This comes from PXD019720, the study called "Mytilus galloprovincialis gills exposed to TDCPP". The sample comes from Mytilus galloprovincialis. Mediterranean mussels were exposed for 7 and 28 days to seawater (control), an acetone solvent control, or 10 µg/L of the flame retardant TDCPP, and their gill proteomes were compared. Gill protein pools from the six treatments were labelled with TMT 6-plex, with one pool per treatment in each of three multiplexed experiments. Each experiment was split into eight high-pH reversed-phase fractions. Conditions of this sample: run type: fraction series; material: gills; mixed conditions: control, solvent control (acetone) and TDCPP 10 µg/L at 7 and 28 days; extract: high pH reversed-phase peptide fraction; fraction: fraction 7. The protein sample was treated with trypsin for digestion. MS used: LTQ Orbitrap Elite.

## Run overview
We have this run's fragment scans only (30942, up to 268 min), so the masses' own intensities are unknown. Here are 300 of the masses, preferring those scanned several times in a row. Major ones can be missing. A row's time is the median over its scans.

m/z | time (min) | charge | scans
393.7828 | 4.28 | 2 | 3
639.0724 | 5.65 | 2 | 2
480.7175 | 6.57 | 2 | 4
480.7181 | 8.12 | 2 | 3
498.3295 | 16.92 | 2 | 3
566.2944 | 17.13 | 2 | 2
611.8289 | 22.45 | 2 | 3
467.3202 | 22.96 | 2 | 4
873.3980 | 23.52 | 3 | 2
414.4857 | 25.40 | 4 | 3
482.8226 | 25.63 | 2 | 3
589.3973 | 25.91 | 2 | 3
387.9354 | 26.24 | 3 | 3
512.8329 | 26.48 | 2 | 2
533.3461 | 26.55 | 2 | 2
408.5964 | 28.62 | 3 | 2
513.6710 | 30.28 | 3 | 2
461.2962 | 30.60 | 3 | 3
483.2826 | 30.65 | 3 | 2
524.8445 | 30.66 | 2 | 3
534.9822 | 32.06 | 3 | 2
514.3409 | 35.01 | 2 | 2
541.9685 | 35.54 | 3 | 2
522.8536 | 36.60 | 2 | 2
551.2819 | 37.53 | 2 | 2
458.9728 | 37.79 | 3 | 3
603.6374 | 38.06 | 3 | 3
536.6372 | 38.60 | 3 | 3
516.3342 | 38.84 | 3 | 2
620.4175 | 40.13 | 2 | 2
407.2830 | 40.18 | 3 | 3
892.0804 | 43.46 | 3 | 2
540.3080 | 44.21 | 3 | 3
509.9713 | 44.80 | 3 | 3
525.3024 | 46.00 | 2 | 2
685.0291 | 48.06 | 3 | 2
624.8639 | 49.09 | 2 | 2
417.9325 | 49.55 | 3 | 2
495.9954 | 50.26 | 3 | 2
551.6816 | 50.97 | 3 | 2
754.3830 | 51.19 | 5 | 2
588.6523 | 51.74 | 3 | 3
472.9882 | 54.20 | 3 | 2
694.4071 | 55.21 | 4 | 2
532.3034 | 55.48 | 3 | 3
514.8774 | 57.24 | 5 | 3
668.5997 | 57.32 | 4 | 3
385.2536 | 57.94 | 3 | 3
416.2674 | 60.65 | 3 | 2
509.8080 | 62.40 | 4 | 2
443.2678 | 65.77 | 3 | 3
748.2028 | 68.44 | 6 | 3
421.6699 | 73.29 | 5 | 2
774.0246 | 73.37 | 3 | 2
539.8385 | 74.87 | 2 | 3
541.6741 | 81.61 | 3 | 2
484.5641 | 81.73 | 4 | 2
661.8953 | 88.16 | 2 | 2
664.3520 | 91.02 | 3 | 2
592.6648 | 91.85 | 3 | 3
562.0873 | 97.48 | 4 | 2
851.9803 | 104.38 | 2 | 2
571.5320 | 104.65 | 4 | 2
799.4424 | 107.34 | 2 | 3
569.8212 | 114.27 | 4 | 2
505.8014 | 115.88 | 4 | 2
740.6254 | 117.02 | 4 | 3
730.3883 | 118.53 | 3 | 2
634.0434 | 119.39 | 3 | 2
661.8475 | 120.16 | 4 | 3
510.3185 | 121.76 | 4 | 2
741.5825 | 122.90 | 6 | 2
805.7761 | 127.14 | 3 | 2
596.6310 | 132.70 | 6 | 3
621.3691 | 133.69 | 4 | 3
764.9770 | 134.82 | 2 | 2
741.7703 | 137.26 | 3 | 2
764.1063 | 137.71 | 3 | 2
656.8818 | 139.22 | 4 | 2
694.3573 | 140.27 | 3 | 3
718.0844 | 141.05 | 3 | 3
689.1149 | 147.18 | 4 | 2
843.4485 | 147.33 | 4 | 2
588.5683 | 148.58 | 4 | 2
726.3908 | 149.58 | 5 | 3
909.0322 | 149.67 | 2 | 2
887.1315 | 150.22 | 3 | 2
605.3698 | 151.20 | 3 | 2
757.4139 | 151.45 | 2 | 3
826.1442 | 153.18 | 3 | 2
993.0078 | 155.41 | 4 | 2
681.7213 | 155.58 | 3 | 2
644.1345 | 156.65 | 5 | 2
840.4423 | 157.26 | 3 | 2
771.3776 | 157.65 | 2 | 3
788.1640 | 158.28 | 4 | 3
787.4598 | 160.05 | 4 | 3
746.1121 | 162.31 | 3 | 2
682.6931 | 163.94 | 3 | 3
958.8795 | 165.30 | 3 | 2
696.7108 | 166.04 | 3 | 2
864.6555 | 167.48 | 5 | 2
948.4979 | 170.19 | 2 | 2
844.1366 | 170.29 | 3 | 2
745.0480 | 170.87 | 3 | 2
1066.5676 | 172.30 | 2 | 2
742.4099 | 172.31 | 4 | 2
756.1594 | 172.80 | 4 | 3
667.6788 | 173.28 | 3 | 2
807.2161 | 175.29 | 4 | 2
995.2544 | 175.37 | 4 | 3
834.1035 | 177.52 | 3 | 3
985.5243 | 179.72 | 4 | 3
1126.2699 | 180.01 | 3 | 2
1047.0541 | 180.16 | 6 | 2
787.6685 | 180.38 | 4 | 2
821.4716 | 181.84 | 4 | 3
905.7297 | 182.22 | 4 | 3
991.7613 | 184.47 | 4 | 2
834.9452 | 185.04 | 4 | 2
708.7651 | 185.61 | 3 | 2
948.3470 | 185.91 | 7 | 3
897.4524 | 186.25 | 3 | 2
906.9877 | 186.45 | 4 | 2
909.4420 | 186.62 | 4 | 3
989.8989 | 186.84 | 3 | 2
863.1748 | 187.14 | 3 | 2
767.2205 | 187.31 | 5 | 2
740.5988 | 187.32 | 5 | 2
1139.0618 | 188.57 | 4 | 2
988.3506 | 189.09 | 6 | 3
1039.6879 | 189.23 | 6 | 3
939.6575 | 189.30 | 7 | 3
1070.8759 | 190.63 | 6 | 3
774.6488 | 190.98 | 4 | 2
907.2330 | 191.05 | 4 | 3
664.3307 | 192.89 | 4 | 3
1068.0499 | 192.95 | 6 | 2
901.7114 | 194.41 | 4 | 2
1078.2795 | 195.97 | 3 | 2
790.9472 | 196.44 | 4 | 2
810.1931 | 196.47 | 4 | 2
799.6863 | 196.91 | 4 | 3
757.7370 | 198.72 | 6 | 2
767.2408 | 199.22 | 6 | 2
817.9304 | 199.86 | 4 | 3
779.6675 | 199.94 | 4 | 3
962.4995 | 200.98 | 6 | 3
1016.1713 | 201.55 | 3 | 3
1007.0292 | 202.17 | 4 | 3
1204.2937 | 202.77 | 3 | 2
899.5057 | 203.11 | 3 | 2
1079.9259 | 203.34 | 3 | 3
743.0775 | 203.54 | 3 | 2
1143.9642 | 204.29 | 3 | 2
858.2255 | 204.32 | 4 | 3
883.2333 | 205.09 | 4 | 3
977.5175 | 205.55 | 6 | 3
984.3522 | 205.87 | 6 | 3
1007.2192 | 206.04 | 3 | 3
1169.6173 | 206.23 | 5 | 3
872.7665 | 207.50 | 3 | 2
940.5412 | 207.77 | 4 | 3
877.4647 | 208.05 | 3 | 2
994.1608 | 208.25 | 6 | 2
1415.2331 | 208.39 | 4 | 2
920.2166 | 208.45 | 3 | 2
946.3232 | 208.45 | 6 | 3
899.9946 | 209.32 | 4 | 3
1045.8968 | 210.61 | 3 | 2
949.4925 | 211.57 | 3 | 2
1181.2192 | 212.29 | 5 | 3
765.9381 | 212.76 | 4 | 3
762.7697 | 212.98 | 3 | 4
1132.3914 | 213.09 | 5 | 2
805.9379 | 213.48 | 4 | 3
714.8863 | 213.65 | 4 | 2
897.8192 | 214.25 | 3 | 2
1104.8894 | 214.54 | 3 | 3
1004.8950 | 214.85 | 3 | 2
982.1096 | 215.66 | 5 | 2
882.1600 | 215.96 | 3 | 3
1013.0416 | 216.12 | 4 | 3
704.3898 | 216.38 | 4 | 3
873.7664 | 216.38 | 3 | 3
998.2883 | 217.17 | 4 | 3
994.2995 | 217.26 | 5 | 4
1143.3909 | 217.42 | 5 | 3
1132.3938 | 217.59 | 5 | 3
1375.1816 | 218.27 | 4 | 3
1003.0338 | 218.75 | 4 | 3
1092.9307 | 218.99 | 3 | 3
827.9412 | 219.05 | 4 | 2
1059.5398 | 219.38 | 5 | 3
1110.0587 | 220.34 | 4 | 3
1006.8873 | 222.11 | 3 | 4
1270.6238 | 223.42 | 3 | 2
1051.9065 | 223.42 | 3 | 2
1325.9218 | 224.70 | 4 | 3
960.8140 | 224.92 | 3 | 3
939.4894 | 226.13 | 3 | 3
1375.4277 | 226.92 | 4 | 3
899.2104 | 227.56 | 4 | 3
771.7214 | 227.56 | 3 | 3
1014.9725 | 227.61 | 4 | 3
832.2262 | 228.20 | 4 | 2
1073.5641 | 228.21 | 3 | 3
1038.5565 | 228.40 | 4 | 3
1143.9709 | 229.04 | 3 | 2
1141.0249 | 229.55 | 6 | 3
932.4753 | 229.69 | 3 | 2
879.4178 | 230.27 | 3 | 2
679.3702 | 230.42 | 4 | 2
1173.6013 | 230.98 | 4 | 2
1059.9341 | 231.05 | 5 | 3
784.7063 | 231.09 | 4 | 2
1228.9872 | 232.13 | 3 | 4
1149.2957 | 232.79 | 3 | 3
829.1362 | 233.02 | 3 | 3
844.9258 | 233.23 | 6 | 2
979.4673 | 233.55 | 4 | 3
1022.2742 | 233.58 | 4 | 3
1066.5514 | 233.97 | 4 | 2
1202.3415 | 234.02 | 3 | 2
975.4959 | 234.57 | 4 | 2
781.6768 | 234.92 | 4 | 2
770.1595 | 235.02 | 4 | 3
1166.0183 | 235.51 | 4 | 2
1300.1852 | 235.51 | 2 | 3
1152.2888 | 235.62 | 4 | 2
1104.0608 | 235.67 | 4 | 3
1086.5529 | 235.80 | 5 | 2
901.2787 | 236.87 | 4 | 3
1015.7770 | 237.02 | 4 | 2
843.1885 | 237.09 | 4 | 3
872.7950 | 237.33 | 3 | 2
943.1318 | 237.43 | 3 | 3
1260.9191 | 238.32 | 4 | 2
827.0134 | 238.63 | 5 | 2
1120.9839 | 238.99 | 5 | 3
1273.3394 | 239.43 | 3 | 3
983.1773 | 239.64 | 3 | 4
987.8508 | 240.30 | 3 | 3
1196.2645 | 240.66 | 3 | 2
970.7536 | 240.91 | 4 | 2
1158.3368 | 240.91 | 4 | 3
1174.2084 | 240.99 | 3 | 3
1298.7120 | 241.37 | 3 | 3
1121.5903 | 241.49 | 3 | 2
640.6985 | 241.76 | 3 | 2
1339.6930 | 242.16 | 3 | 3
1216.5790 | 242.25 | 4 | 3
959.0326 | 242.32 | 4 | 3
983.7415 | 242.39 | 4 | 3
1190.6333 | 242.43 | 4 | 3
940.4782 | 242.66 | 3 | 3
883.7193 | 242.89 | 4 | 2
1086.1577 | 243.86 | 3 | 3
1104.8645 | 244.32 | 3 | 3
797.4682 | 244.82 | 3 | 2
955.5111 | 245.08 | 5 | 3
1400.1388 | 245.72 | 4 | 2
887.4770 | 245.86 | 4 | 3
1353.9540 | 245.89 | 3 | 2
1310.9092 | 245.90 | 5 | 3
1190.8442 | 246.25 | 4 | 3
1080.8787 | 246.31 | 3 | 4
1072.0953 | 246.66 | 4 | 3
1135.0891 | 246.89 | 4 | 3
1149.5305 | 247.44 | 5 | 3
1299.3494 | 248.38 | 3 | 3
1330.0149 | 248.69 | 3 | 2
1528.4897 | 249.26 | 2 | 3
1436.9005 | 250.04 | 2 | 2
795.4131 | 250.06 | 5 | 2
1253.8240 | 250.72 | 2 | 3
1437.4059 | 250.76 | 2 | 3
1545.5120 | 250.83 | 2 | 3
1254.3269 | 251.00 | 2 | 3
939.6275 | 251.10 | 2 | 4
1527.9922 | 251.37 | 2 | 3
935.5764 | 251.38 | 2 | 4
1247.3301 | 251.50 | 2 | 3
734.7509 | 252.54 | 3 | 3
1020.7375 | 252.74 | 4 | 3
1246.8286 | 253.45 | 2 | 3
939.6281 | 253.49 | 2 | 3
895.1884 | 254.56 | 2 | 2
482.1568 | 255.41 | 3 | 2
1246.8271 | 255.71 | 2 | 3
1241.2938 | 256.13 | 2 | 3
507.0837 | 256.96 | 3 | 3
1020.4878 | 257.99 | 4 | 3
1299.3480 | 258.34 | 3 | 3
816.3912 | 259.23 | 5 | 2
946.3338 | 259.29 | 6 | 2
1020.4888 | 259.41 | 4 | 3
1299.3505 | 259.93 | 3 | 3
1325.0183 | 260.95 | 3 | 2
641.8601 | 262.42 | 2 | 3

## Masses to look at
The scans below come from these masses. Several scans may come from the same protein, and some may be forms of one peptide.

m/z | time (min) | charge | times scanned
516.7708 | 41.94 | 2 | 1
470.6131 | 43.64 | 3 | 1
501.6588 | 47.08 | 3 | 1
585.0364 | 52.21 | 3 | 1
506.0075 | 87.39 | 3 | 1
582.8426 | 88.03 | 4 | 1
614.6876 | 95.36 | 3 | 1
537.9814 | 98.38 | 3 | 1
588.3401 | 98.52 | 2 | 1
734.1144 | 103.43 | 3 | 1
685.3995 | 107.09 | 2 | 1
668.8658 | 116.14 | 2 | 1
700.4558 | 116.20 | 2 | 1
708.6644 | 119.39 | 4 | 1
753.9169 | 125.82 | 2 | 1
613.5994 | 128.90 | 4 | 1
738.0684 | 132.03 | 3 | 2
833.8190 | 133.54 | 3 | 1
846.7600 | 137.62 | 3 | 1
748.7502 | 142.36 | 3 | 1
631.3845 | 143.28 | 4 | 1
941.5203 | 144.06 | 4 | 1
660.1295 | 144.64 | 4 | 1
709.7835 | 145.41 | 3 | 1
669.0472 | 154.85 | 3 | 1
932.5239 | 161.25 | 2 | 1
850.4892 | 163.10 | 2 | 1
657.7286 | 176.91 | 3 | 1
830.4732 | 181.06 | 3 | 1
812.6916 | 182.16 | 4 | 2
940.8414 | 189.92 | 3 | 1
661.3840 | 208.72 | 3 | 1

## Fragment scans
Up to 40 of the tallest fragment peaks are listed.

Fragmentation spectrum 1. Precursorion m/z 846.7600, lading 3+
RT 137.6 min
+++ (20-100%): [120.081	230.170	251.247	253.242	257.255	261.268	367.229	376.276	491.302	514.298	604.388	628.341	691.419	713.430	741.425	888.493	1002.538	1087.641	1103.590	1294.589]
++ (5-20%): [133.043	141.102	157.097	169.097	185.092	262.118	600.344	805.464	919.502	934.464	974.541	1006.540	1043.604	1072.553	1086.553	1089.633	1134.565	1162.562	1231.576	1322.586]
Interpreted peaks: imm F at 120.081, imm C(cam) at 133.043, int. PS-CO at 157.097, int. PS at 185.092, cleaved tag at 230.170, int. FN at 262.118, b1 at 367.229, y1 at 376.276, y2 at 491.302, b2 at 514.298, a3 at 600.344, y3 at 604.388, b3 at 628.341, y4 at 691.419, a4 at 713.430, b4 at 741.425, y5 at 805.464, b5 at 888.493, y6 at 919.502, a6 at 974.541, b6 at 1002.538, y7 at 1006.540, y8 at 1103.590, a7 at 1134.565, b7 at 1162.562, b8 at 1322.586
Likeliest peptide: [TMT6plex]-HFNIFNC[Carbamidomethyl]C[Carbamidomethyl]LPSNNSIDK[TMT6plex]
Assignment confidence: very high, 99%

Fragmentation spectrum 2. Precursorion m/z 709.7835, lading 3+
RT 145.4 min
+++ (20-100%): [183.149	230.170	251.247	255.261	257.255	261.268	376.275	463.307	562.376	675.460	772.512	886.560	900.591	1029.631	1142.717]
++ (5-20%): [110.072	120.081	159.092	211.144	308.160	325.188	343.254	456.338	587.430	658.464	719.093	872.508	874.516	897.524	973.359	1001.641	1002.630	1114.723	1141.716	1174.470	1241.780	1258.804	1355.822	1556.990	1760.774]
Interpreted peaks: int. PI-CO at 183.149, int. PI at 211.144, cleaved tag at 230.170, int. NPI at 325.188, y1 at 376.275, y2 at 463.307, y3 at 562.376, b1 at 587.430, b2 at 658.464, y4 at 675.460, y5 at 772.512, y6 at 886.560, b4 at 900.591, a5 at 1001.641, b5 at 1029.631, a6 at 1114.723, b6 at 1142.717, b7 at 1241.780, b8 at 1355.822
Likeliest peptide: [TMT6plex]-K[TMT6plex]ALEEIVNPIVSK[TMT6plex]
Assignment confidence: very high, 99%

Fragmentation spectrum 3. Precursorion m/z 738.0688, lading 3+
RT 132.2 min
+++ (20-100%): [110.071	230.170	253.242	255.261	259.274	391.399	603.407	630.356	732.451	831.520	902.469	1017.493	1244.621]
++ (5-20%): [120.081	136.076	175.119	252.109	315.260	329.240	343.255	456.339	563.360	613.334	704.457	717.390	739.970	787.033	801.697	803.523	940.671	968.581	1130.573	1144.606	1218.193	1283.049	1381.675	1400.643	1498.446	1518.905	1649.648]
Interpreted peaks: imm H at 110.071, imm F at 120.081, y1 at 175.119, cleaved tag at 230.170, int. HN at 252.109, a1 at 315.260, b1 at 343.255, b2 at 456.339, b3 at 603.407, y6-NH3 at 613.334, y6 at 630.356, a4 at 704.457, y7 at 717.390, b4 at 732.451, a5 at 803.523, b5 at 831.520, y9 at 902.469, b6 at 968.581, y10 at 1017.493, y11 at 1130.573, y12 at 1244.621, y13 at 1381.675
Likeliest peptide: [TMT6plex]-IIFEVHNIDNASPATVSR
Assignment confidence: very high, 99%

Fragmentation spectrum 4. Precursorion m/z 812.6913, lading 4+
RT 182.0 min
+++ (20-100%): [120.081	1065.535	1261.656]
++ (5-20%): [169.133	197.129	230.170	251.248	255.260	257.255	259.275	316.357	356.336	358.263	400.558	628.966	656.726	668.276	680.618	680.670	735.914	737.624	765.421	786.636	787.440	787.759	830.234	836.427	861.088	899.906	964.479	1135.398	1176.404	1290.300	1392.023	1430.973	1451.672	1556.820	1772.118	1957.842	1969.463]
Interpreted peaks: imm F at 120.081, cleaved tag at 230.170, y6 at 836.427, y7 at 964.479, y8 at 1065.535, y10 at 1261.656, b10 at 1556.820
Likeliest peptide: [TMT6plex]-K[TMT6plex]YVTFSGGEELFGLPVTQYQELQR
Assignment confidence: low, 60%

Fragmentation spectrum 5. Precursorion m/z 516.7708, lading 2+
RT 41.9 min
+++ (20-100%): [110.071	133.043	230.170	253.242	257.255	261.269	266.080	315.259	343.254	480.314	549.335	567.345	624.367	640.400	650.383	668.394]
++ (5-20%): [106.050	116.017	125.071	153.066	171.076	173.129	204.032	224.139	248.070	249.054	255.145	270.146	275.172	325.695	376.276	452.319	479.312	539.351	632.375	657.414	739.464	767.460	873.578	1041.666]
Interpreted peaks: y1 at 106.050, imm H at 110.071, imm C(cam) at 133.043, cleaved tag at 230.170, y2-H2O at 248.070, y2 at 266.080, a1 at 315.259, b4-H2O++ at 325.695, b1 at 343.254, a2 at 452.319, b2 at 480.314, a3 at 539.351, b3-H2O at 549.335, b3 at 567.345, a4 at 640.400, b4-H2O at 650.383, b4 at 668.394, a5 at 739.464, b5 at 767.460
Likeliest peptide: [TMT6plex]-IHSTVC[Carbamidomethyl]S
Assignment confidence: very high, 99%

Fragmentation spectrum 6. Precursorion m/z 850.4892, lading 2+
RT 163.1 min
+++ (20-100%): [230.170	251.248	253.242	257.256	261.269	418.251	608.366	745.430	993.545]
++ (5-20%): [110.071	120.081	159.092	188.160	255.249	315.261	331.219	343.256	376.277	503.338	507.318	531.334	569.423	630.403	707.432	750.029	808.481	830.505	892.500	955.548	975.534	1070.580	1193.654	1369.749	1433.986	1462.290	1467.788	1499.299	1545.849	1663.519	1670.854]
Interpreted peaks: imm F at 120.081, cleaved tag at 230.170, b1 at 331.219, y1 at 376.277, b2 at 418.251, a3 at 503.338, y2 at 507.318, b3 at 531.334, y3 at 608.366, b4 at 630.403, y4 at 707.432, b5 at 745.430, y5 at 808.481, b6 at 892.500, y6 at 955.548, b7-H2O at 975.534, b7 at 993.545, y7 at 1070.580, b9 at 1193.654, y10 at 1369.749
Likeliest peptide: [TMT6plex]-TSIVDFTVTMK[TMT6plex]
Assignment confidence: very high, 99%

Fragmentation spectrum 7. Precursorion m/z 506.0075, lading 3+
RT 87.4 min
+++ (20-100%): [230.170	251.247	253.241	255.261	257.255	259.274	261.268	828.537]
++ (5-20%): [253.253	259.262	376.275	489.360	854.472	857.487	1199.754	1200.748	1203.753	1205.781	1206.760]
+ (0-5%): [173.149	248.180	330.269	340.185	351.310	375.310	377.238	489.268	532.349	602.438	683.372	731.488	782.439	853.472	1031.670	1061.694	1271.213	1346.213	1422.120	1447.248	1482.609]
Interpreted peaks: cleaved tag at 230.170, y1 at 376.275, y2 at 489.360, y3 at 602.438, y4 at 731.488, y5 at 828.537
Likeliest peptide: [TMT6plex]-TK[TMT6plex]PELLK[TMT6plex]
Assignment confidence: high, 90%

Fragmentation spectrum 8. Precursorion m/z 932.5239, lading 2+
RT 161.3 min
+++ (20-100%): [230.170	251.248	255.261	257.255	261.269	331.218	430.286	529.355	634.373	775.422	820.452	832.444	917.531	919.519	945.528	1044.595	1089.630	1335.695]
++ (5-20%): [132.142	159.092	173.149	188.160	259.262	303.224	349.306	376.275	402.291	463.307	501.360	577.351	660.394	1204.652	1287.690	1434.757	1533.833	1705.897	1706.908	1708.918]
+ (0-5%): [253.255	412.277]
Interpreted peaks: imm W at 159.092, cleaved tag at 230.170, a1 at 303.224, b1 at 331.218, y1 at 376.275, a2 at 402.291, b2-H2O at 412.277, b2 at 430.286, y2 at 463.307, a3 at 501.360, b3 at 529.355, y3 at 577.351, y4 at 634.373, b4 at 660.394, b5 at 775.422, y5 at 820.452, b6 at 832.444, a7 at 917.531, y6 at 919.519, b7 at 945.528, b8 at 1044.595, y8 at 1089.630, y9 at 1204.652, b10 at 1287.690, y10 at 1335.695, y11 at 1434.757, y12 at 1533.833
Likeliest peptide: [TMT6plex]-TVVMDGLVWGNSK[TMT6plex]
Assignment confidence: very high, 99%

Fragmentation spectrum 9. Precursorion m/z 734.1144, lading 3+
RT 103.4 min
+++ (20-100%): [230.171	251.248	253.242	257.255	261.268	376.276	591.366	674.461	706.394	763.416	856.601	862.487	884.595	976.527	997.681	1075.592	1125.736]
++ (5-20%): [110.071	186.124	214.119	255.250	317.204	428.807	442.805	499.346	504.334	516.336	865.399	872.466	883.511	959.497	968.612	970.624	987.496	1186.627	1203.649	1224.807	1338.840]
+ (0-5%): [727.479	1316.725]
Interpreted peaks: int. VN-CO at 186.124, int. VN at 214.119, cleaved tag at 230.171, b1 at 317.204, y1 at 376.276, b4++ at 442.805, b5++ at 499.346, y2 at 504.334, y3 at 591.366, b2 at 674.461, y4 at 706.394, y5 at 763.416, a4 at 856.601, y6 at 862.487, b4 at 884.595, y7-NH3 at 959.497, y7 at 976.527, b5 at 997.681, y8 at 1075.592, b6 at 1125.736, y9-NH3 at 1186.627, y9 at 1203.649, b7 at 1224.807, y10 at 1316.725, b8 at 1338.840
Likeliest peptide: [TMT6plex]-SK[TMT6plex]PIIQVNVGDSQK[TMT6plex]
Assignment confidence: very high, 99%

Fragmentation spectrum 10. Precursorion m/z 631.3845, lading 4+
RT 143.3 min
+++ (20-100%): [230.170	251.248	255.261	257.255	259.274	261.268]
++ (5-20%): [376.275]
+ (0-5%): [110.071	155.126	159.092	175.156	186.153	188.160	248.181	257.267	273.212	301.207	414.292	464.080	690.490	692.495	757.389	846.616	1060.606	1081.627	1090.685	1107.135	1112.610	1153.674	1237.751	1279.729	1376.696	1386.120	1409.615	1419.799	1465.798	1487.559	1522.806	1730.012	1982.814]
Interpreted peaks: imm W at 159.092, cleaved tag at 230.170, a1 at 273.212, b1 at 301.207, y1 at 376.275, b2 at 414.292, y3 at 846.616, y5 at 1090.685, y6 at 1237.751
Likeliest peptide: [TMT6plex]-ALK[TMT6plex]EWQAFEDLK[TMT6plex]K[TMT6plex]
Assignment confidence: high, 90%

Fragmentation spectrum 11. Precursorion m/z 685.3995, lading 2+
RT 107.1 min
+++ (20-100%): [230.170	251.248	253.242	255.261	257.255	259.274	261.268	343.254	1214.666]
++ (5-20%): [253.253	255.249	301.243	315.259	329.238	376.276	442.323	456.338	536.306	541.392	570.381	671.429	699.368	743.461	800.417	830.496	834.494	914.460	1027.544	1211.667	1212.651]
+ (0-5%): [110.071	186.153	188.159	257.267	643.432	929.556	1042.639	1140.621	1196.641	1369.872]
Interpreted peaks: cleaved tag at 230.170, a1 at 315.259, b1 at 343.254, y1 at 376.276, b2 at 456.338, y2 at 536.306, b3 at 570.381, a4 at 643.432, b4 at 671.429, y3 at 699.368, y4 at 800.417, b5 at 834.494, y5 at 914.460, y6 at 1027.544
Likeliest peptide: [TMT6plex]-LLNTYC[Carbamidomethyl]K[TMT6plex]
Assignment confidence: very high, 99%
Looks chimeric with: [TMT6plex]-VLVSGPGVGK[TMT6plex], charge 2, m/z 685.94; its peaks: b2 at 442.323, b3 at 541.392, y6 at 743.461, y7 at 830.496, y8 at 929.556, y9 at 1042.639

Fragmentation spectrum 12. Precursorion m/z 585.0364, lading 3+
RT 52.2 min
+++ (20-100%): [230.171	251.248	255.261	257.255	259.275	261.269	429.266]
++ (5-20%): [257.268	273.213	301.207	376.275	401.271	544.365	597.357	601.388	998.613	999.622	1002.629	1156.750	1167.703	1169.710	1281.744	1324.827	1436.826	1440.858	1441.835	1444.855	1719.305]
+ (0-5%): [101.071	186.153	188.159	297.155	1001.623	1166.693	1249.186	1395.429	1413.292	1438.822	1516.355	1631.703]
Interpreted peaks: imm Q at 101.071, cleaved tag at 230.171, a1 at 273.213, int. QPA at 297.155, b1 at 301.207, y1 at 376.275, a2 at 401.271, b2 at 429.266, y3 at 544.365, b4 at 597.357, y4 at 601.388, y7 at 1156.750, y9 at 1324.827
Likeliest peptide: [TMT6plex]-AQPAPTK[TMT6plex]GPAK[TMT6plex]
Assignment confidence: very high, 99%

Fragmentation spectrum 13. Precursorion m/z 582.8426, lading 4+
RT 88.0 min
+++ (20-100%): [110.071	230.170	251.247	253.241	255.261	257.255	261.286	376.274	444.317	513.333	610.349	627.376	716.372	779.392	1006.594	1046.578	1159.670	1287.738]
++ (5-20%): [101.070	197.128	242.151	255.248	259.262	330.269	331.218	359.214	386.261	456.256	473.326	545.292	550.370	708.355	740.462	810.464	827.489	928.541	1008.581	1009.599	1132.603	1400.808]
Interpreted peaks: imm Q at 101.070, imm H at 110.071, cleaved tag at 230.170, int. LQ at 242.151, a1 at 331.218, b1 at 359.214, y1 at 376.274, y6-NH3++ at 456.256, y2 at 513.333, y3-NH3 at 610.349, y3 at 627.376, y4 at 740.462, y5-NH3 at 810.464, y5 at 827.489, y6 at 928.541, b5 at 1046.578, b6 at 1159.670, b7 at 1287.738, b8 at 1400.808
Likeliest peptide: [TMT6plex]-EK[TMT6plex]SNELQLTSLNHK[TMT6plex]
Assignment confidence: very high, 99%

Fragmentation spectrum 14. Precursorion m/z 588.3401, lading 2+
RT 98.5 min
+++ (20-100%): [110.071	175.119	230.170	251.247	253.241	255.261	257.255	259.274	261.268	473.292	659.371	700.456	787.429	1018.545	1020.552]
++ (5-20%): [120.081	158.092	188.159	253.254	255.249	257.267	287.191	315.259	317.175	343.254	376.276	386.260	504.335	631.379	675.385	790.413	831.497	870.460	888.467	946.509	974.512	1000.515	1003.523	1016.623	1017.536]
Interpreted peaks: y1-NH3 at 158.092, y1 at 175.119, cleaved tag at 230.170, b1 at 287.191, b2 at 386.260, b3 at 473.292, a4 at 631.379, b4 at 659.371, b5 at 787.429, y6 at 790.413, b6-H2O at 870.460
Likeliest peptide: [TMT6plex]-GVSWQTIR
Assignment confidence: high, 90%

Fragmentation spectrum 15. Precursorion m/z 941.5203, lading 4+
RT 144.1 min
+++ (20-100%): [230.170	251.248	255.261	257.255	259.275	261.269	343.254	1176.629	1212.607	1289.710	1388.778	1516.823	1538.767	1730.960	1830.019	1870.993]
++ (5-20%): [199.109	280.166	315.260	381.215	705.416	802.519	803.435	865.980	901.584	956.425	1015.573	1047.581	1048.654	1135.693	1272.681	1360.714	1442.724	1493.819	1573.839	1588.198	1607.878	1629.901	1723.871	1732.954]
Interpreted peaks: cleaved tag at 230.170, y4 at 705.416, b3 at 802.519, y13++ at 865.980, b4 at 901.584, y7 at 1047.581, b5 at 1048.654, b6 at 1135.693, y8 at 1176.629, y9-NH3 at 1272.681, y9 at 1289.710, y10 at 1388.778, b10 at 1493.819, y11 at 1516.823, b11 at 1607.878, y12 at 1629.901, y13 at 1730.960, y14 at 1830.019
Likeliest peptide: [TMT6plex]-K[TMT6plex]SQVFSTAADNQPTVTIQVLEGERPMTK[TMT6plex]
Assignment confidence: very high, 99%

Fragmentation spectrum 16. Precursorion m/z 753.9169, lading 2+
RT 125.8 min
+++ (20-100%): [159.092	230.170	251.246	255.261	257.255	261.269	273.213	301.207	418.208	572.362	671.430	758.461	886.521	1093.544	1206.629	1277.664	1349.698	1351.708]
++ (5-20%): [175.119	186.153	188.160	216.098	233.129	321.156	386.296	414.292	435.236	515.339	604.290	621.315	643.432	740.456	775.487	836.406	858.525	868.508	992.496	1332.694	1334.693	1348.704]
Interpreted peaks: imm W at 159.092, y1 at 175.119, int. SQ at 216.098, cleaved tag at 230.170, a1 at 273.213, b1 at 301.207, y2-NH3 at 321.156, a2 at 386.296, b2 at 414.292, y3-NH3 at 418.208, y3 at 435.236, b3 at 515.339, b4 at 572.362, y4-NH3 at 604.290, y4 at 621.315, a5 at 643.432, b5 at 671.430, b6-H2O at 740.456, b6 at 758.461, y6 at 836.406, a7 at 858.525, b7-H2O at 868.508, b7 at 886.521, y8 at 992.496, y9 at 1093.544, y10 at 1206.629
Likeliest peptide: [TMT6plex]-AITGVSQWPYR
Assignment confidence: very high, 99%

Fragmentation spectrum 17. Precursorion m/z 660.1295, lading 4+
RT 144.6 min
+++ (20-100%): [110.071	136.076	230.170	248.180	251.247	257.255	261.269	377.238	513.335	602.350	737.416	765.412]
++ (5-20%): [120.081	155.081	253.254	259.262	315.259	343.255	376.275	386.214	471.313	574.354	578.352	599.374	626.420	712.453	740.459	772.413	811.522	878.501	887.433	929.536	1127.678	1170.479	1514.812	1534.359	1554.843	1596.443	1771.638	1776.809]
Interpreted peaks: imm F at 120.081, imm Y at 136.076, cleaved tag at 230.170, a1 at 315.259, b1 at 343.255, y3 at 386.214, b2 at 471.313, b3 at 599.374, b4 at 712.453, b5 at 811.522, y6 at 929.536
Likeliest peptide: [TMT6plex]-IQQLVK[TMT6plex]DYFN[Deamidated]GK[TMT6plex]EPNR
Assignment confidence: moderate, 65%

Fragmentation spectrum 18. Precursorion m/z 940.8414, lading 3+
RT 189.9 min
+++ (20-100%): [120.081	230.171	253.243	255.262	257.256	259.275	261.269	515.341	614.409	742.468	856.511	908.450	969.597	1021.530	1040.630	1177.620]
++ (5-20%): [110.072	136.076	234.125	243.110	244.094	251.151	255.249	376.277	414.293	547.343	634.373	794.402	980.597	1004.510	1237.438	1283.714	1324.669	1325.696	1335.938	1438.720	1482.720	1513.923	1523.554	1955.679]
Interpreted peaks: imm F at 120.081, cleaved tag at 230.171, int. QN at 243.110, int. NE at 244.094, y1 at 376.277, b2 at 414.293, b3 at 515.341, y3 at 547.343, b4 at 614.409, y4 at 634.373, b5 at 742.468, y5 at 794.402, b6 at 856.511, y6 at 908.450, b7 at 969.597, y7-NH3 at 1004.510, y7 at 1021.530, b8 at 1040.630, y9 at 1177.620, b10 at 1283.714, y11 at 1438.720
Likeliest peptide: [TMT6plex]-AITVQNIANEVNFGVLNC[Carbamidomethyl]SNGK[TMT6plex]
Assignment confidence: very high, 99%

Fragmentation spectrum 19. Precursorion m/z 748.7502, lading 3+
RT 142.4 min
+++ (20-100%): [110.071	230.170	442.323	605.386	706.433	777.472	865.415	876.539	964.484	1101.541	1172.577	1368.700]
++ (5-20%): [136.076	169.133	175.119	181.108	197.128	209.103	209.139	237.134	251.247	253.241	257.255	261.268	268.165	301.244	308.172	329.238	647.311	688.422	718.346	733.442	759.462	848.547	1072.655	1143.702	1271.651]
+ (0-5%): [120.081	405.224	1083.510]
Interpreted peaks: imm H at 110.071, imm F at 120.081, imm Y at 136.076, int. VP-CO at 169.133, y1 at 175.119, int. AH-CO at 181.108, int. VP at 197.128, int. AH at 209.103, int. HV-CO at 209.139, cleaved tag at 230.170, int. HV at 237.134, int. AVP at 268.165, a1 at 301.244, int. VAH at 308.172, b1 at 329.238, int. PVAH at 405.224, b2 at 442.323, b3 at 605.386, y5 at 647.311, b4-H2O at 688.422, b4 at 706.433, y6 at 718.346, b5-H2O at 759.462, b5 at 777.472, a6 at 848.547, y7 at 865.415, b6 at 876.539, y8 at 964.484, b8 at 1072.655, y9 at 1101.541, b9 at 1143.702, y10 at 1172.577, y11 at 1271.651, y12 at 1368.700
Likeliest peptide: [TMT6plex]-VLYTAVPVAHVFATNQER
Assignment confidence: very high, 99%

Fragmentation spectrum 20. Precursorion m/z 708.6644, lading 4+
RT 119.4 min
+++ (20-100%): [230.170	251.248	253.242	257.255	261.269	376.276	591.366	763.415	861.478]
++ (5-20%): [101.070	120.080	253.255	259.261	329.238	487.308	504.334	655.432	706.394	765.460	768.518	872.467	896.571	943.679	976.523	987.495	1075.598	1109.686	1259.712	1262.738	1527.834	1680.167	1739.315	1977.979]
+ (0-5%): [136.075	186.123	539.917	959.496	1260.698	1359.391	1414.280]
Against scan 9, this peptide measures about 631.31 Da heavier. Shared peaks include scan 9's y1, y2, y3, y4, y5, y7 and y8.
Interpreted peaks: imm Q at 101.070, imm F at 120.080, cleaved tag at 230.170, b1 at 329.238, y1 at 376.276, y2-NH3 at 487.308, y2 at 504.334, y3 at 591.366, int. SK[TMT6plex]PI at 655.432, y4 at 706.394, y5 at 763.415, b5 at 861.478, y7-NH3 at 959.496, y7 at 976.523, y8 at 1075.598
Likeliest peptide: [TMT6plex]-VFNRN[Deamidated]SK[TMT6plex]PIIQVNVGDSQK[TMT6plex]
Assignment confidence: moderate, 70%
Other candidates: [TMT6plex]-VFN[Deamidated]RNSK[TMT6plex]PIIQVNVGDSQK[TMT6plex] [very low, 15%]

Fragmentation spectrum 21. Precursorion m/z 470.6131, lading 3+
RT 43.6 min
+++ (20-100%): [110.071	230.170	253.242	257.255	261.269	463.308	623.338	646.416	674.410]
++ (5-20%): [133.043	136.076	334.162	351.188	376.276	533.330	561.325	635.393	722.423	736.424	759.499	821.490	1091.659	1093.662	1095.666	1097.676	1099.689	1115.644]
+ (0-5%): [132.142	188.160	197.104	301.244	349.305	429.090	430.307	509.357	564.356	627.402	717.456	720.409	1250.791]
Interpreted peaks: imm H at 110.071, imm C(cam) at 133.043, cleaved tag at 230.170, b3-NH3 at 334.162, b3 at 351.188, y1 at 376.276, y2 at 463.308, a5 at 533.330, b5 at 561.325, y3 at 623.338, a6 at 646.416, b6 at 674.410, y4 at 736.424
Likeliest peptide: HGRPILLC[Carbamidomethyl]SK[TMT6plex]
Assignment confidence: very high, 99%

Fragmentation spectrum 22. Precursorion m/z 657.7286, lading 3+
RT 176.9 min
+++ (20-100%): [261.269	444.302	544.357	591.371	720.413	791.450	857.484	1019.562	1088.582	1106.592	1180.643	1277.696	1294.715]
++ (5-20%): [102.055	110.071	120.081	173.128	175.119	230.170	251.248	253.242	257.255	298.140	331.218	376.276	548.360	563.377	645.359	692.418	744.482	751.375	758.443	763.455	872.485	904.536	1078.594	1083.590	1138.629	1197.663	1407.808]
Interpreted peaks: imm E at 102.055, cleaved tag at 230.170, y1 at 376.276, y3 at 548.360, b4 at 645.359, y5 at 744.482, b5 at 758.443, b6 at 872.485
Likeliest peptide: [TMT6plex]-C[Carbamidomethyl]LAALNLEIPVTAK[TMT6plex]
Assignment confidence: high, 90%

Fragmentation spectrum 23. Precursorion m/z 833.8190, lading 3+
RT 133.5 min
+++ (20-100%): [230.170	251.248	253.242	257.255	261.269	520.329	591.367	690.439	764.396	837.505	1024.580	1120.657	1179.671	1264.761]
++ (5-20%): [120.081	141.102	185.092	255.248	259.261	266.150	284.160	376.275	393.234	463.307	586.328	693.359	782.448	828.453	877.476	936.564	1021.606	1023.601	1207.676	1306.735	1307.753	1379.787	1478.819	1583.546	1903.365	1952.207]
Interpreted peaks: imm F at 120.081, cleaved tag at 230.170, int. PSV-H2O at 266.150, int. PSV at 284.160, y1 at 376.275, b1 at 393.234, y2 at 463.307, y3 at 520.329, y4 at 591.367, y5 at 690.439, b11++ at 782.448, y6 at 837.505, y7 at 936.564, b5 at 1021.606, y8 at 1023.601, y9 at 1120.657, b7 at 1179.671, y10 at 1207.676, b9 at 1379.787, y13 at 1478.819
Likeliest peptide: [TMT6plex]-YVK[TMT6plex]GDTGISPSVFVAGSK[TMT6plex]
Assignment confidence: very high, 99%

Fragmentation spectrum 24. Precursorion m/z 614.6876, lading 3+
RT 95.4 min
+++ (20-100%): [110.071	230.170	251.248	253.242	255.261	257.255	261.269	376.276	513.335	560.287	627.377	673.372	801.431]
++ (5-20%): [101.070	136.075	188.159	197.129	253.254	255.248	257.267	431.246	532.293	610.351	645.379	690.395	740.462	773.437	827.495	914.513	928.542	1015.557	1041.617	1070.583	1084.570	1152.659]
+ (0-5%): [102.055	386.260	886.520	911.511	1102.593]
Relative to scan 13, this peptide measures about 486.30 Da lighter. The peaks in common include scan 13's y1, y2, y3, y4, y5 and y6. Shifted by that mass: that scan's b5 to 560.287 (b3 here), b6 to 673.372 (b4 here), b7 to 801.431 (b5 here), b8 to 914.513 (b6 here).
Interpreted peaks: imm Q at 101.070, imm E at 102.055, imm H at 110.071, cleaved tag at 230.170, y1 at 376.276, b2 at 431.246, y2 at 513.335, a3 at 532.293, b3 at 560.287, y3-NH3 at 610.351, y3 at 627.377, a4 at 645.379, b4 at 673.372, y4 at 740.462, a5 at 773.437, b5 at 801.431, y5 at 827.495, a6 at 886.520, y6-NH3 at 911.511, b6 at 914.513, y6 at 928.542, b7 at 1015.557, y7 at 1041.617, b8 at 1102.593, y8-NH3 at 1152.659
Likeliest peptide: [TMT6plex]-SNELQLTSLNHK[TMT6plex]
Assignment confidence: very high, 99%

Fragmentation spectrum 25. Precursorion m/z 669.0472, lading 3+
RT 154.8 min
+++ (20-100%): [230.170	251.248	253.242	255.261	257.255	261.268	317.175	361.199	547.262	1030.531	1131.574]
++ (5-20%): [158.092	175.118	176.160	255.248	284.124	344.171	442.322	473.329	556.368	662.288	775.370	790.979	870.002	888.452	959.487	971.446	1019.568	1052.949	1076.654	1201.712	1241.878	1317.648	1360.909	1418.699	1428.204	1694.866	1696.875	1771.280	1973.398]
Interpreted peaks: y1-NH3 at 158.092, y1 at 175.118, cleaved tag at 230.170, y2-NH3 at 344.171, y2 at 361.199, y4 at 547.262, y5 at 662.288, y6 at 775.370, y7 at 888.452, y8 at 959.487, y9 at 1030.531, y10 at 1131.574, y11 at 1317.648, y12 at 1418.699
Likeliest peptide: [TMT6plex]-K[TMT6plex]TWTAALLDGEWR
Assignment confidence: very high, 99%

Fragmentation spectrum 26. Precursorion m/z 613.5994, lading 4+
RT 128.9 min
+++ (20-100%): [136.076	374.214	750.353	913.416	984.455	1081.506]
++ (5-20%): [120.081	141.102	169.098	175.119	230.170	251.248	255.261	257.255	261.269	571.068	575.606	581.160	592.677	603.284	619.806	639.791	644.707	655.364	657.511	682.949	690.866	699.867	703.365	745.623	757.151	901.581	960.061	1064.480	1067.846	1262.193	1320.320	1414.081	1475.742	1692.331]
Interpreted peaks: imm F at 120.081, imm Y at 136.076, int. PA-CO at 141.102, int. PA at 169.098, y1 at 175.119, cleaved tag at 230.170, y3 at 374.214, y5 at 603.284, y6 at 750.353, b4 at 901.581, y7 at 913.416, y8 at 984.455, y9-NH3 at 1064.480, y9 at 1081.506
Likeliest peptide: [TMT6plex]-K[TMT6plex]VTNAVVTVPAYFNDAQR
Assignment confidence: high, 90%

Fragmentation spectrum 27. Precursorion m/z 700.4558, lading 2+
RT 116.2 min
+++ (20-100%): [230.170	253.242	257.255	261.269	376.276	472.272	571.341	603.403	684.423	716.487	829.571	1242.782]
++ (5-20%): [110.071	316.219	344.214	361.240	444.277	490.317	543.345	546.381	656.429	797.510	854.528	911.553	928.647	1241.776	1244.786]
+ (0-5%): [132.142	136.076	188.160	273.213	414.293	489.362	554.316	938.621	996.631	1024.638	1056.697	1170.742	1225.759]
Interpreted peaks: cleaved tag at 230.170, a1 at 316.219, b1 at 344.214, y1 at 376.276, a2 at 444.277, b2 at 472.272, y2 at 489.362, a3 at 543.345, y3 at 546.381, b3-NH3 at 554.316, b3 at 571.341, y4 at 603.403, a4 at 656.429, b4 at 684.423, y5 at 716.487, b5 at 797.510, y6 at 829.571, b6 at 854.528, b7 at 911.553, y7 at 928.647, b8 at 1024.638, y8 at 1056.697
Likeliest peptide: [TMT6plex]-NQVILGGIK[TMT6plex]
Assignment confidence: very high, 99%

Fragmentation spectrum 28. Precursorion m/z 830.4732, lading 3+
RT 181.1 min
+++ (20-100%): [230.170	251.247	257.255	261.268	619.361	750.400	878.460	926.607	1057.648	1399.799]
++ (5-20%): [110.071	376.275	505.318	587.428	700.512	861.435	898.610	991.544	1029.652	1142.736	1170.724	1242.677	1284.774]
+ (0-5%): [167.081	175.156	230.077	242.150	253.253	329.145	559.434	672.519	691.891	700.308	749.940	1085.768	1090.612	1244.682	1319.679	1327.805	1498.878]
Interpreted peaks: int. ND at 230.077, cleaved tag at 230.170, int. LQ at 242.150, int. NDV at 329.145, y1 at 376.275, y2 at 505.318, a1 at 559.434, b1 at 587.428, y3 at 619.361, a2 at 672.519, b8-NH3++ at 691.891, b2 at 700.512, b9++ at 749.940, y4 at 750.400, y5-NH3 at 861.435, y5 at 878.460, a4 at 898.610, b4 at 926.607, y6 at 991.544, a5 at 1029.652, b5 at 1057.648, y7 at 1090.612, a6 at 1142.736, b6 at 1170.724, b7 at 1284.774, y9 at 1319.679, b8 at 1399.799, b9 at 1498.878
Likeliest peptide: [TMT6plex]-K[TMT6plex]LPEMINDVLQMNEK[TMT6plex]
Assignment confidence: very high, 99%

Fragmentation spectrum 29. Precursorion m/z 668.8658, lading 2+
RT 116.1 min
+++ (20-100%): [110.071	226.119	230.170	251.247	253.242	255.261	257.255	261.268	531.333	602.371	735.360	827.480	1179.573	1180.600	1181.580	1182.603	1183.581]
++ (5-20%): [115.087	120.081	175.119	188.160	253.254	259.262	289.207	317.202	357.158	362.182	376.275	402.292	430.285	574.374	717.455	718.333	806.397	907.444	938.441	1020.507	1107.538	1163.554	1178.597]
Interpreted peaks: imm F at 120.081, y1 at 175.119, cleaved tag at 230.170, a1 at 289.207, b1 at 317.202, int. PQM at 357.158, y3-NH3 at 362.182, a2 at 402.292, b2 at 430.285, b3 at 531.333, a4 at 574.374, b4 at 602.371, y6-NH3 at 718.333, y6 at 735.360, y7 at 806.397, b6 at 827.480, y8 at 907.444
Likeliest peptide: [TMT6plex]-SITAPQMFGR
Assignment confidence: very high, 99%

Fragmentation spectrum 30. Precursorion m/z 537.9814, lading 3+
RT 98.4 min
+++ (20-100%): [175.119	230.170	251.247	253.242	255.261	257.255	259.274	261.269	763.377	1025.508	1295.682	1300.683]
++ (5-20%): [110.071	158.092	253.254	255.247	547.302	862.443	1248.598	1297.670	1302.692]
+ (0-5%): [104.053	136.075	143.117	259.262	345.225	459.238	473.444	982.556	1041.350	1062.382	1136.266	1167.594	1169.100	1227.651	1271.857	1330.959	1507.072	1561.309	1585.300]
Interpreted peaks: imm M at 104.053, imm Y at 136.075, y1-NH3 at 158.092, y1 at 175.119, cleaved tag at 230.170, y3 at 345.225, y4-NH3 at 459.238, y5 at 547.302, y7 at 763.377, y8 at 862.443, y9 at 1025.508
Likeliest peptide: [TMT6plex]-K[TMT6plex]YVSEAMGLR
Assignment confidence: very high, 99%

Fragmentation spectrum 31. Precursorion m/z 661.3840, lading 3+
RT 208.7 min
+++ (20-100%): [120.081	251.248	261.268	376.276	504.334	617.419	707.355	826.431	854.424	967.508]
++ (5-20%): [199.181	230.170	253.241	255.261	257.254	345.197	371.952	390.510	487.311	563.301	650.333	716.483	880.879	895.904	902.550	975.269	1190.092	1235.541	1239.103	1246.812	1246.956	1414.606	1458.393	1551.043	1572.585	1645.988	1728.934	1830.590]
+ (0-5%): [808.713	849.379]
Interpreted peaks: imm F at 120.081, cleaved tag at 230.170, b1 at 345.197, y1 at 376.276, y2-NH3 at 487.311, y2 at 504.334, b3 at 563.301, y3 at 617.419, b4 at 650.333, b5 at 707.355, y4 at 716.483, a6 at 826.431, b6 at 854.424, y6 at 902.550, b7 at 967.508
Likeliest peptide: [TMT6plex]-DFASGFLIGEVLQK[TMT6plex]
Assignment confidence: very high, 99%

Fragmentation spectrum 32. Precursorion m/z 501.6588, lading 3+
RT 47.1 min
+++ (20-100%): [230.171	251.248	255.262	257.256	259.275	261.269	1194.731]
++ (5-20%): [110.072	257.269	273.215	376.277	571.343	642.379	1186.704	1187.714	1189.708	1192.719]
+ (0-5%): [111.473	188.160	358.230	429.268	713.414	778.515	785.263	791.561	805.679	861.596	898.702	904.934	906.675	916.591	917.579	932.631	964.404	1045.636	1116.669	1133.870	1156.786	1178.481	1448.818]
Interpreted peaks: cleaved tag at 230.171, a1 at 273.215, b2 at 358.230, y1 at 376.277, b3 at 429.268, b5 at 571.343, b6 at 642.379, b7 at 713.414, y4 at 861.596, y5 at 932.631
Likeliest peptide: [TMT6plex]-AGAAAAAGK[TMT6plex]K[TMT6plex]
Assignment confidence: high, 90%

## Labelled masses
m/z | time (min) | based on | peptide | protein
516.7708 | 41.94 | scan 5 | [TMT6plex]-IHSTVC[Carbamidomethyl]S | glutamine--fructose-6-phosphate transaminase (isomerizing) (A0A8B6F0E5)
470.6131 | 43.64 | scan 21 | HGRPILLC[Carbamidomethyl]SK[TMT6plex] | glutamine--fructose-6-phosphate transaminase (isomerizing) (A0A8B6F0E5)
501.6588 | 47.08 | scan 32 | [TMT6plex]-AGAAAAAGK[TMT6plex]K[TMT6plex] | Sperm flagellar protein 2 (A0A8B6BJV7)
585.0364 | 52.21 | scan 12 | [TMT6plex]-AQPAPTK[TMT6plex]GPAK[TMT6plex] | Dynein heavy chain, axonemal (A0A8B6FT09)
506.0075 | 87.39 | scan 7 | [TMT6plex]-TK[TMT6plex]PELLK[TMT6plex] | Dynein heavy chain, axonemal (A0A8B6FT09)
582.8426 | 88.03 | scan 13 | [TMT6plex]-EK[TMT6plex]SNELQLTSLNHK[TMT6plex] | Dynein heavy chain, axonemal (A0A8B6FT09)
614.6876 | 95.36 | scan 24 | [TMT6plex]-SNELQLTSLNHK[TMT6plex] | Dynein heavy chain, axonemal (A0A8B6FT09)
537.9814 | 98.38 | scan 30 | [TMT6plex]-K[TMT6plex]YVSEAMGLR | Dynein heavy chain, axonemal (A0A8B6FT09)
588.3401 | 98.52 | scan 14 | [TMT6plex]-GVSWQTIR | Dynein heavy chain, axonemal (A0A8B6FT09)
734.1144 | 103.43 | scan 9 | [TMT6plex]-SK[TMT6plex]PIIQVNVGDSQK[TMT6plex] | Endoplasmic reticulum chaperone BIP (A0A8B6DZ82)
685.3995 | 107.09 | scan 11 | [TMT6plex]-LLNTYC[Carbamidomethyl]K[TMT6plex] | Dynein heavy chain, axonemal (A0A8B6FT09)
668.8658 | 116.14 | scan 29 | [TMT6plex]-SITAPQMFGR | Dynein heavy chain, axonemal (A0A8B6FT09)
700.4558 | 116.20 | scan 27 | [TMT6plex]-NQVILGGIK[TMT6plex] | glutamine--fructose-6-phosphate transaminase (isomerizing) (A0A8B6F0E5)
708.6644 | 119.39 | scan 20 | [TMT6plex]-VFNRN[Deamidated]SK[TMT6plex]PIIQVNVGDSQK[TMT6plex] (uncertain) | Endoplasmic reticulum chaperone BIP (A0A8B6DZ82)
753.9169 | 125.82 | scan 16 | [TMT6plex]-AITGVSQWPYR | T-complex protein 1 subunit gamma (A0A8B6E7D7)
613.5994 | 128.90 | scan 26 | [TMT6plex]-K[TMT6plex]VTNAVVTVPAYFNDAQR | Endoplasmic reticulum chaperone BIP (A0A8B6DZ82)
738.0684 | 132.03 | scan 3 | [TMT6plex]-IIFEVHNIDNASPATVSR | Dynein heavy chain, axonemal (A0A8B6FT09)
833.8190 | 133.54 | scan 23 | [TMT6plex]-YVK[TMT6plex]GDTGISPSVFVAGSK[TMT6plex] | Mitochondrial carrier (A0A8B6CZS1)
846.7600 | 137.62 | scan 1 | [TMT6plex]-HFNIFNC[Carbamidomethyl]C[Carbamidomethyl]LPSNNSIDK[TMT6plex] | Dynein heavy chain, axonemal (A0A8B6FT09)
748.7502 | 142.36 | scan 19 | [TMT6plex]-VLYTAVPVAHVFATNQER | Dynein heavy chain, axonemal (A0A8B6FT09)
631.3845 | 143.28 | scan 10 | [TMT6plex]-ALK[TMT6plex]EWQAFEDLK[TMT6plex]K[TMT6plex] | Dynein heavy chain, axonemal (A0A8B6FT09)
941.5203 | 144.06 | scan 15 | [TMT6plex]-K[TMT6plex]SQVFSTAADNQPTVTIQVLEGERPMTK[TMT6plex] | Endoplasmic reticulum chaperone BIP (A0A8B6DZ82)
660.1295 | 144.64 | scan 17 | [TMT6plex]-IQQLVK[TMT6plex]DYFN[Deamidated]GK[TMT6plex]EPNR (uncertain) | Endoplasmic reticulum chaperone BIP (A0A8B6DZ82), if the peptide is right
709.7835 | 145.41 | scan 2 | [TMT6plex]-K[TMT6plex]ALEEIVNPIVSK[TMT6plex] | Endoplasmic reticulum chaperone BIP (A0A8B6DZ82)
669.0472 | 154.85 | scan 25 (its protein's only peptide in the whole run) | [TMT6plex]-K[TMT6plex]TWTAALLDGEWR | KY-like immunoglobulin-like domain-containing protein (A0A8B6E6F7) (rests on one peptide)
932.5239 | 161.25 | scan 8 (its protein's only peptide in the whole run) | [TMT6plex]-TVVMDGLVWGNSK[TMT6plex] | Elongation factor 1-delta (A0A8B6E013) (rests on one peptide)
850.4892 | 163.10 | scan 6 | [TMT6plex]-TSIVDFTVTMK[TMT6plex] | Dynein heavy chain, axonemal (A0A8B6FT09)
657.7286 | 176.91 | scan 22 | [TMT6plex]-C[Carbamidomethyl]LAALNLEIPVTAK[TMT6plex] | Dynein heavy chain, axonemal (A0A8B6FT09)
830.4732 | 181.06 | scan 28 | [TMT6plex]-K[TMT6plex]LPEMINDVLQMNEK[TMT6plex] | glutamine--fructose-6-phosphate transaminase (isomerizing) (A0A8B6F0E5)
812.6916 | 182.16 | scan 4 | [TMT6plex]-K[TMT6plex]YVTFSGGEELFGLPVTQYQELQR (uncertain) | Dynein heavy chain, axonemal (A0A8B6FT09), if the peptide is right
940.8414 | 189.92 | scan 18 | [TMT6plex]-AITVQNIANEVNFGVLNC[Carbamidomethyl]SNGK[TMT6plex] | Dynein heavy chain, axonemal (A0A8B6FT09)
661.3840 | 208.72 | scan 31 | [TMT6plex]-DFASGFLIGEVLQK[TMT6plex] | Sperm flagellar protein 2 (A0A8B6BJV7)

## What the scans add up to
- Scans 1, 3, 6, 7, 10, 11, 12, 13, 14, 18, 19, 22, 24, 29 and 30: 15 peptides of Dynein heavy chain, axonemal (MGAL_10B085544, A0A8B6FT09). These scans cover residues 60-70, 198-219, 705-711, 782-795, 1466-1478, 2308-2317, 2388-2405, 2733-2749, 3627-3640, 3720-3730, 4023-4032, 4245-4252, 4272-4278 and 4568-4585 of its 4635 residues. Scan 4 may belong here too.
- Scans 2, 9, 15, 20 and 26: 5 peptides of Endoplasmic reticulum chaperone BIP (MGAL_10B043700, A0A8B6DZ82). These scans cover residues 170-188, 214-231, 497-524 and 671-683 of its 712 residues. Scan 17 may belong here too.
- Scans 5, 21, 27 and 28: 4 peptides of glutamine--fructose-6-phosphate transaminase (isomerizing) (MGAL_10B021185, A0A8B6F0E5). These scans cover residues 190-198, 353-367, 454-463 and 518-524 of its 524 residues.
- Scans 31 and 32: 2 peptides of Sperm flagellar protein 2 (MGAL_10B022787, A0A8B6BJV7). These scans cover residues 21-34 and 1313-1322 of its 1887 residues.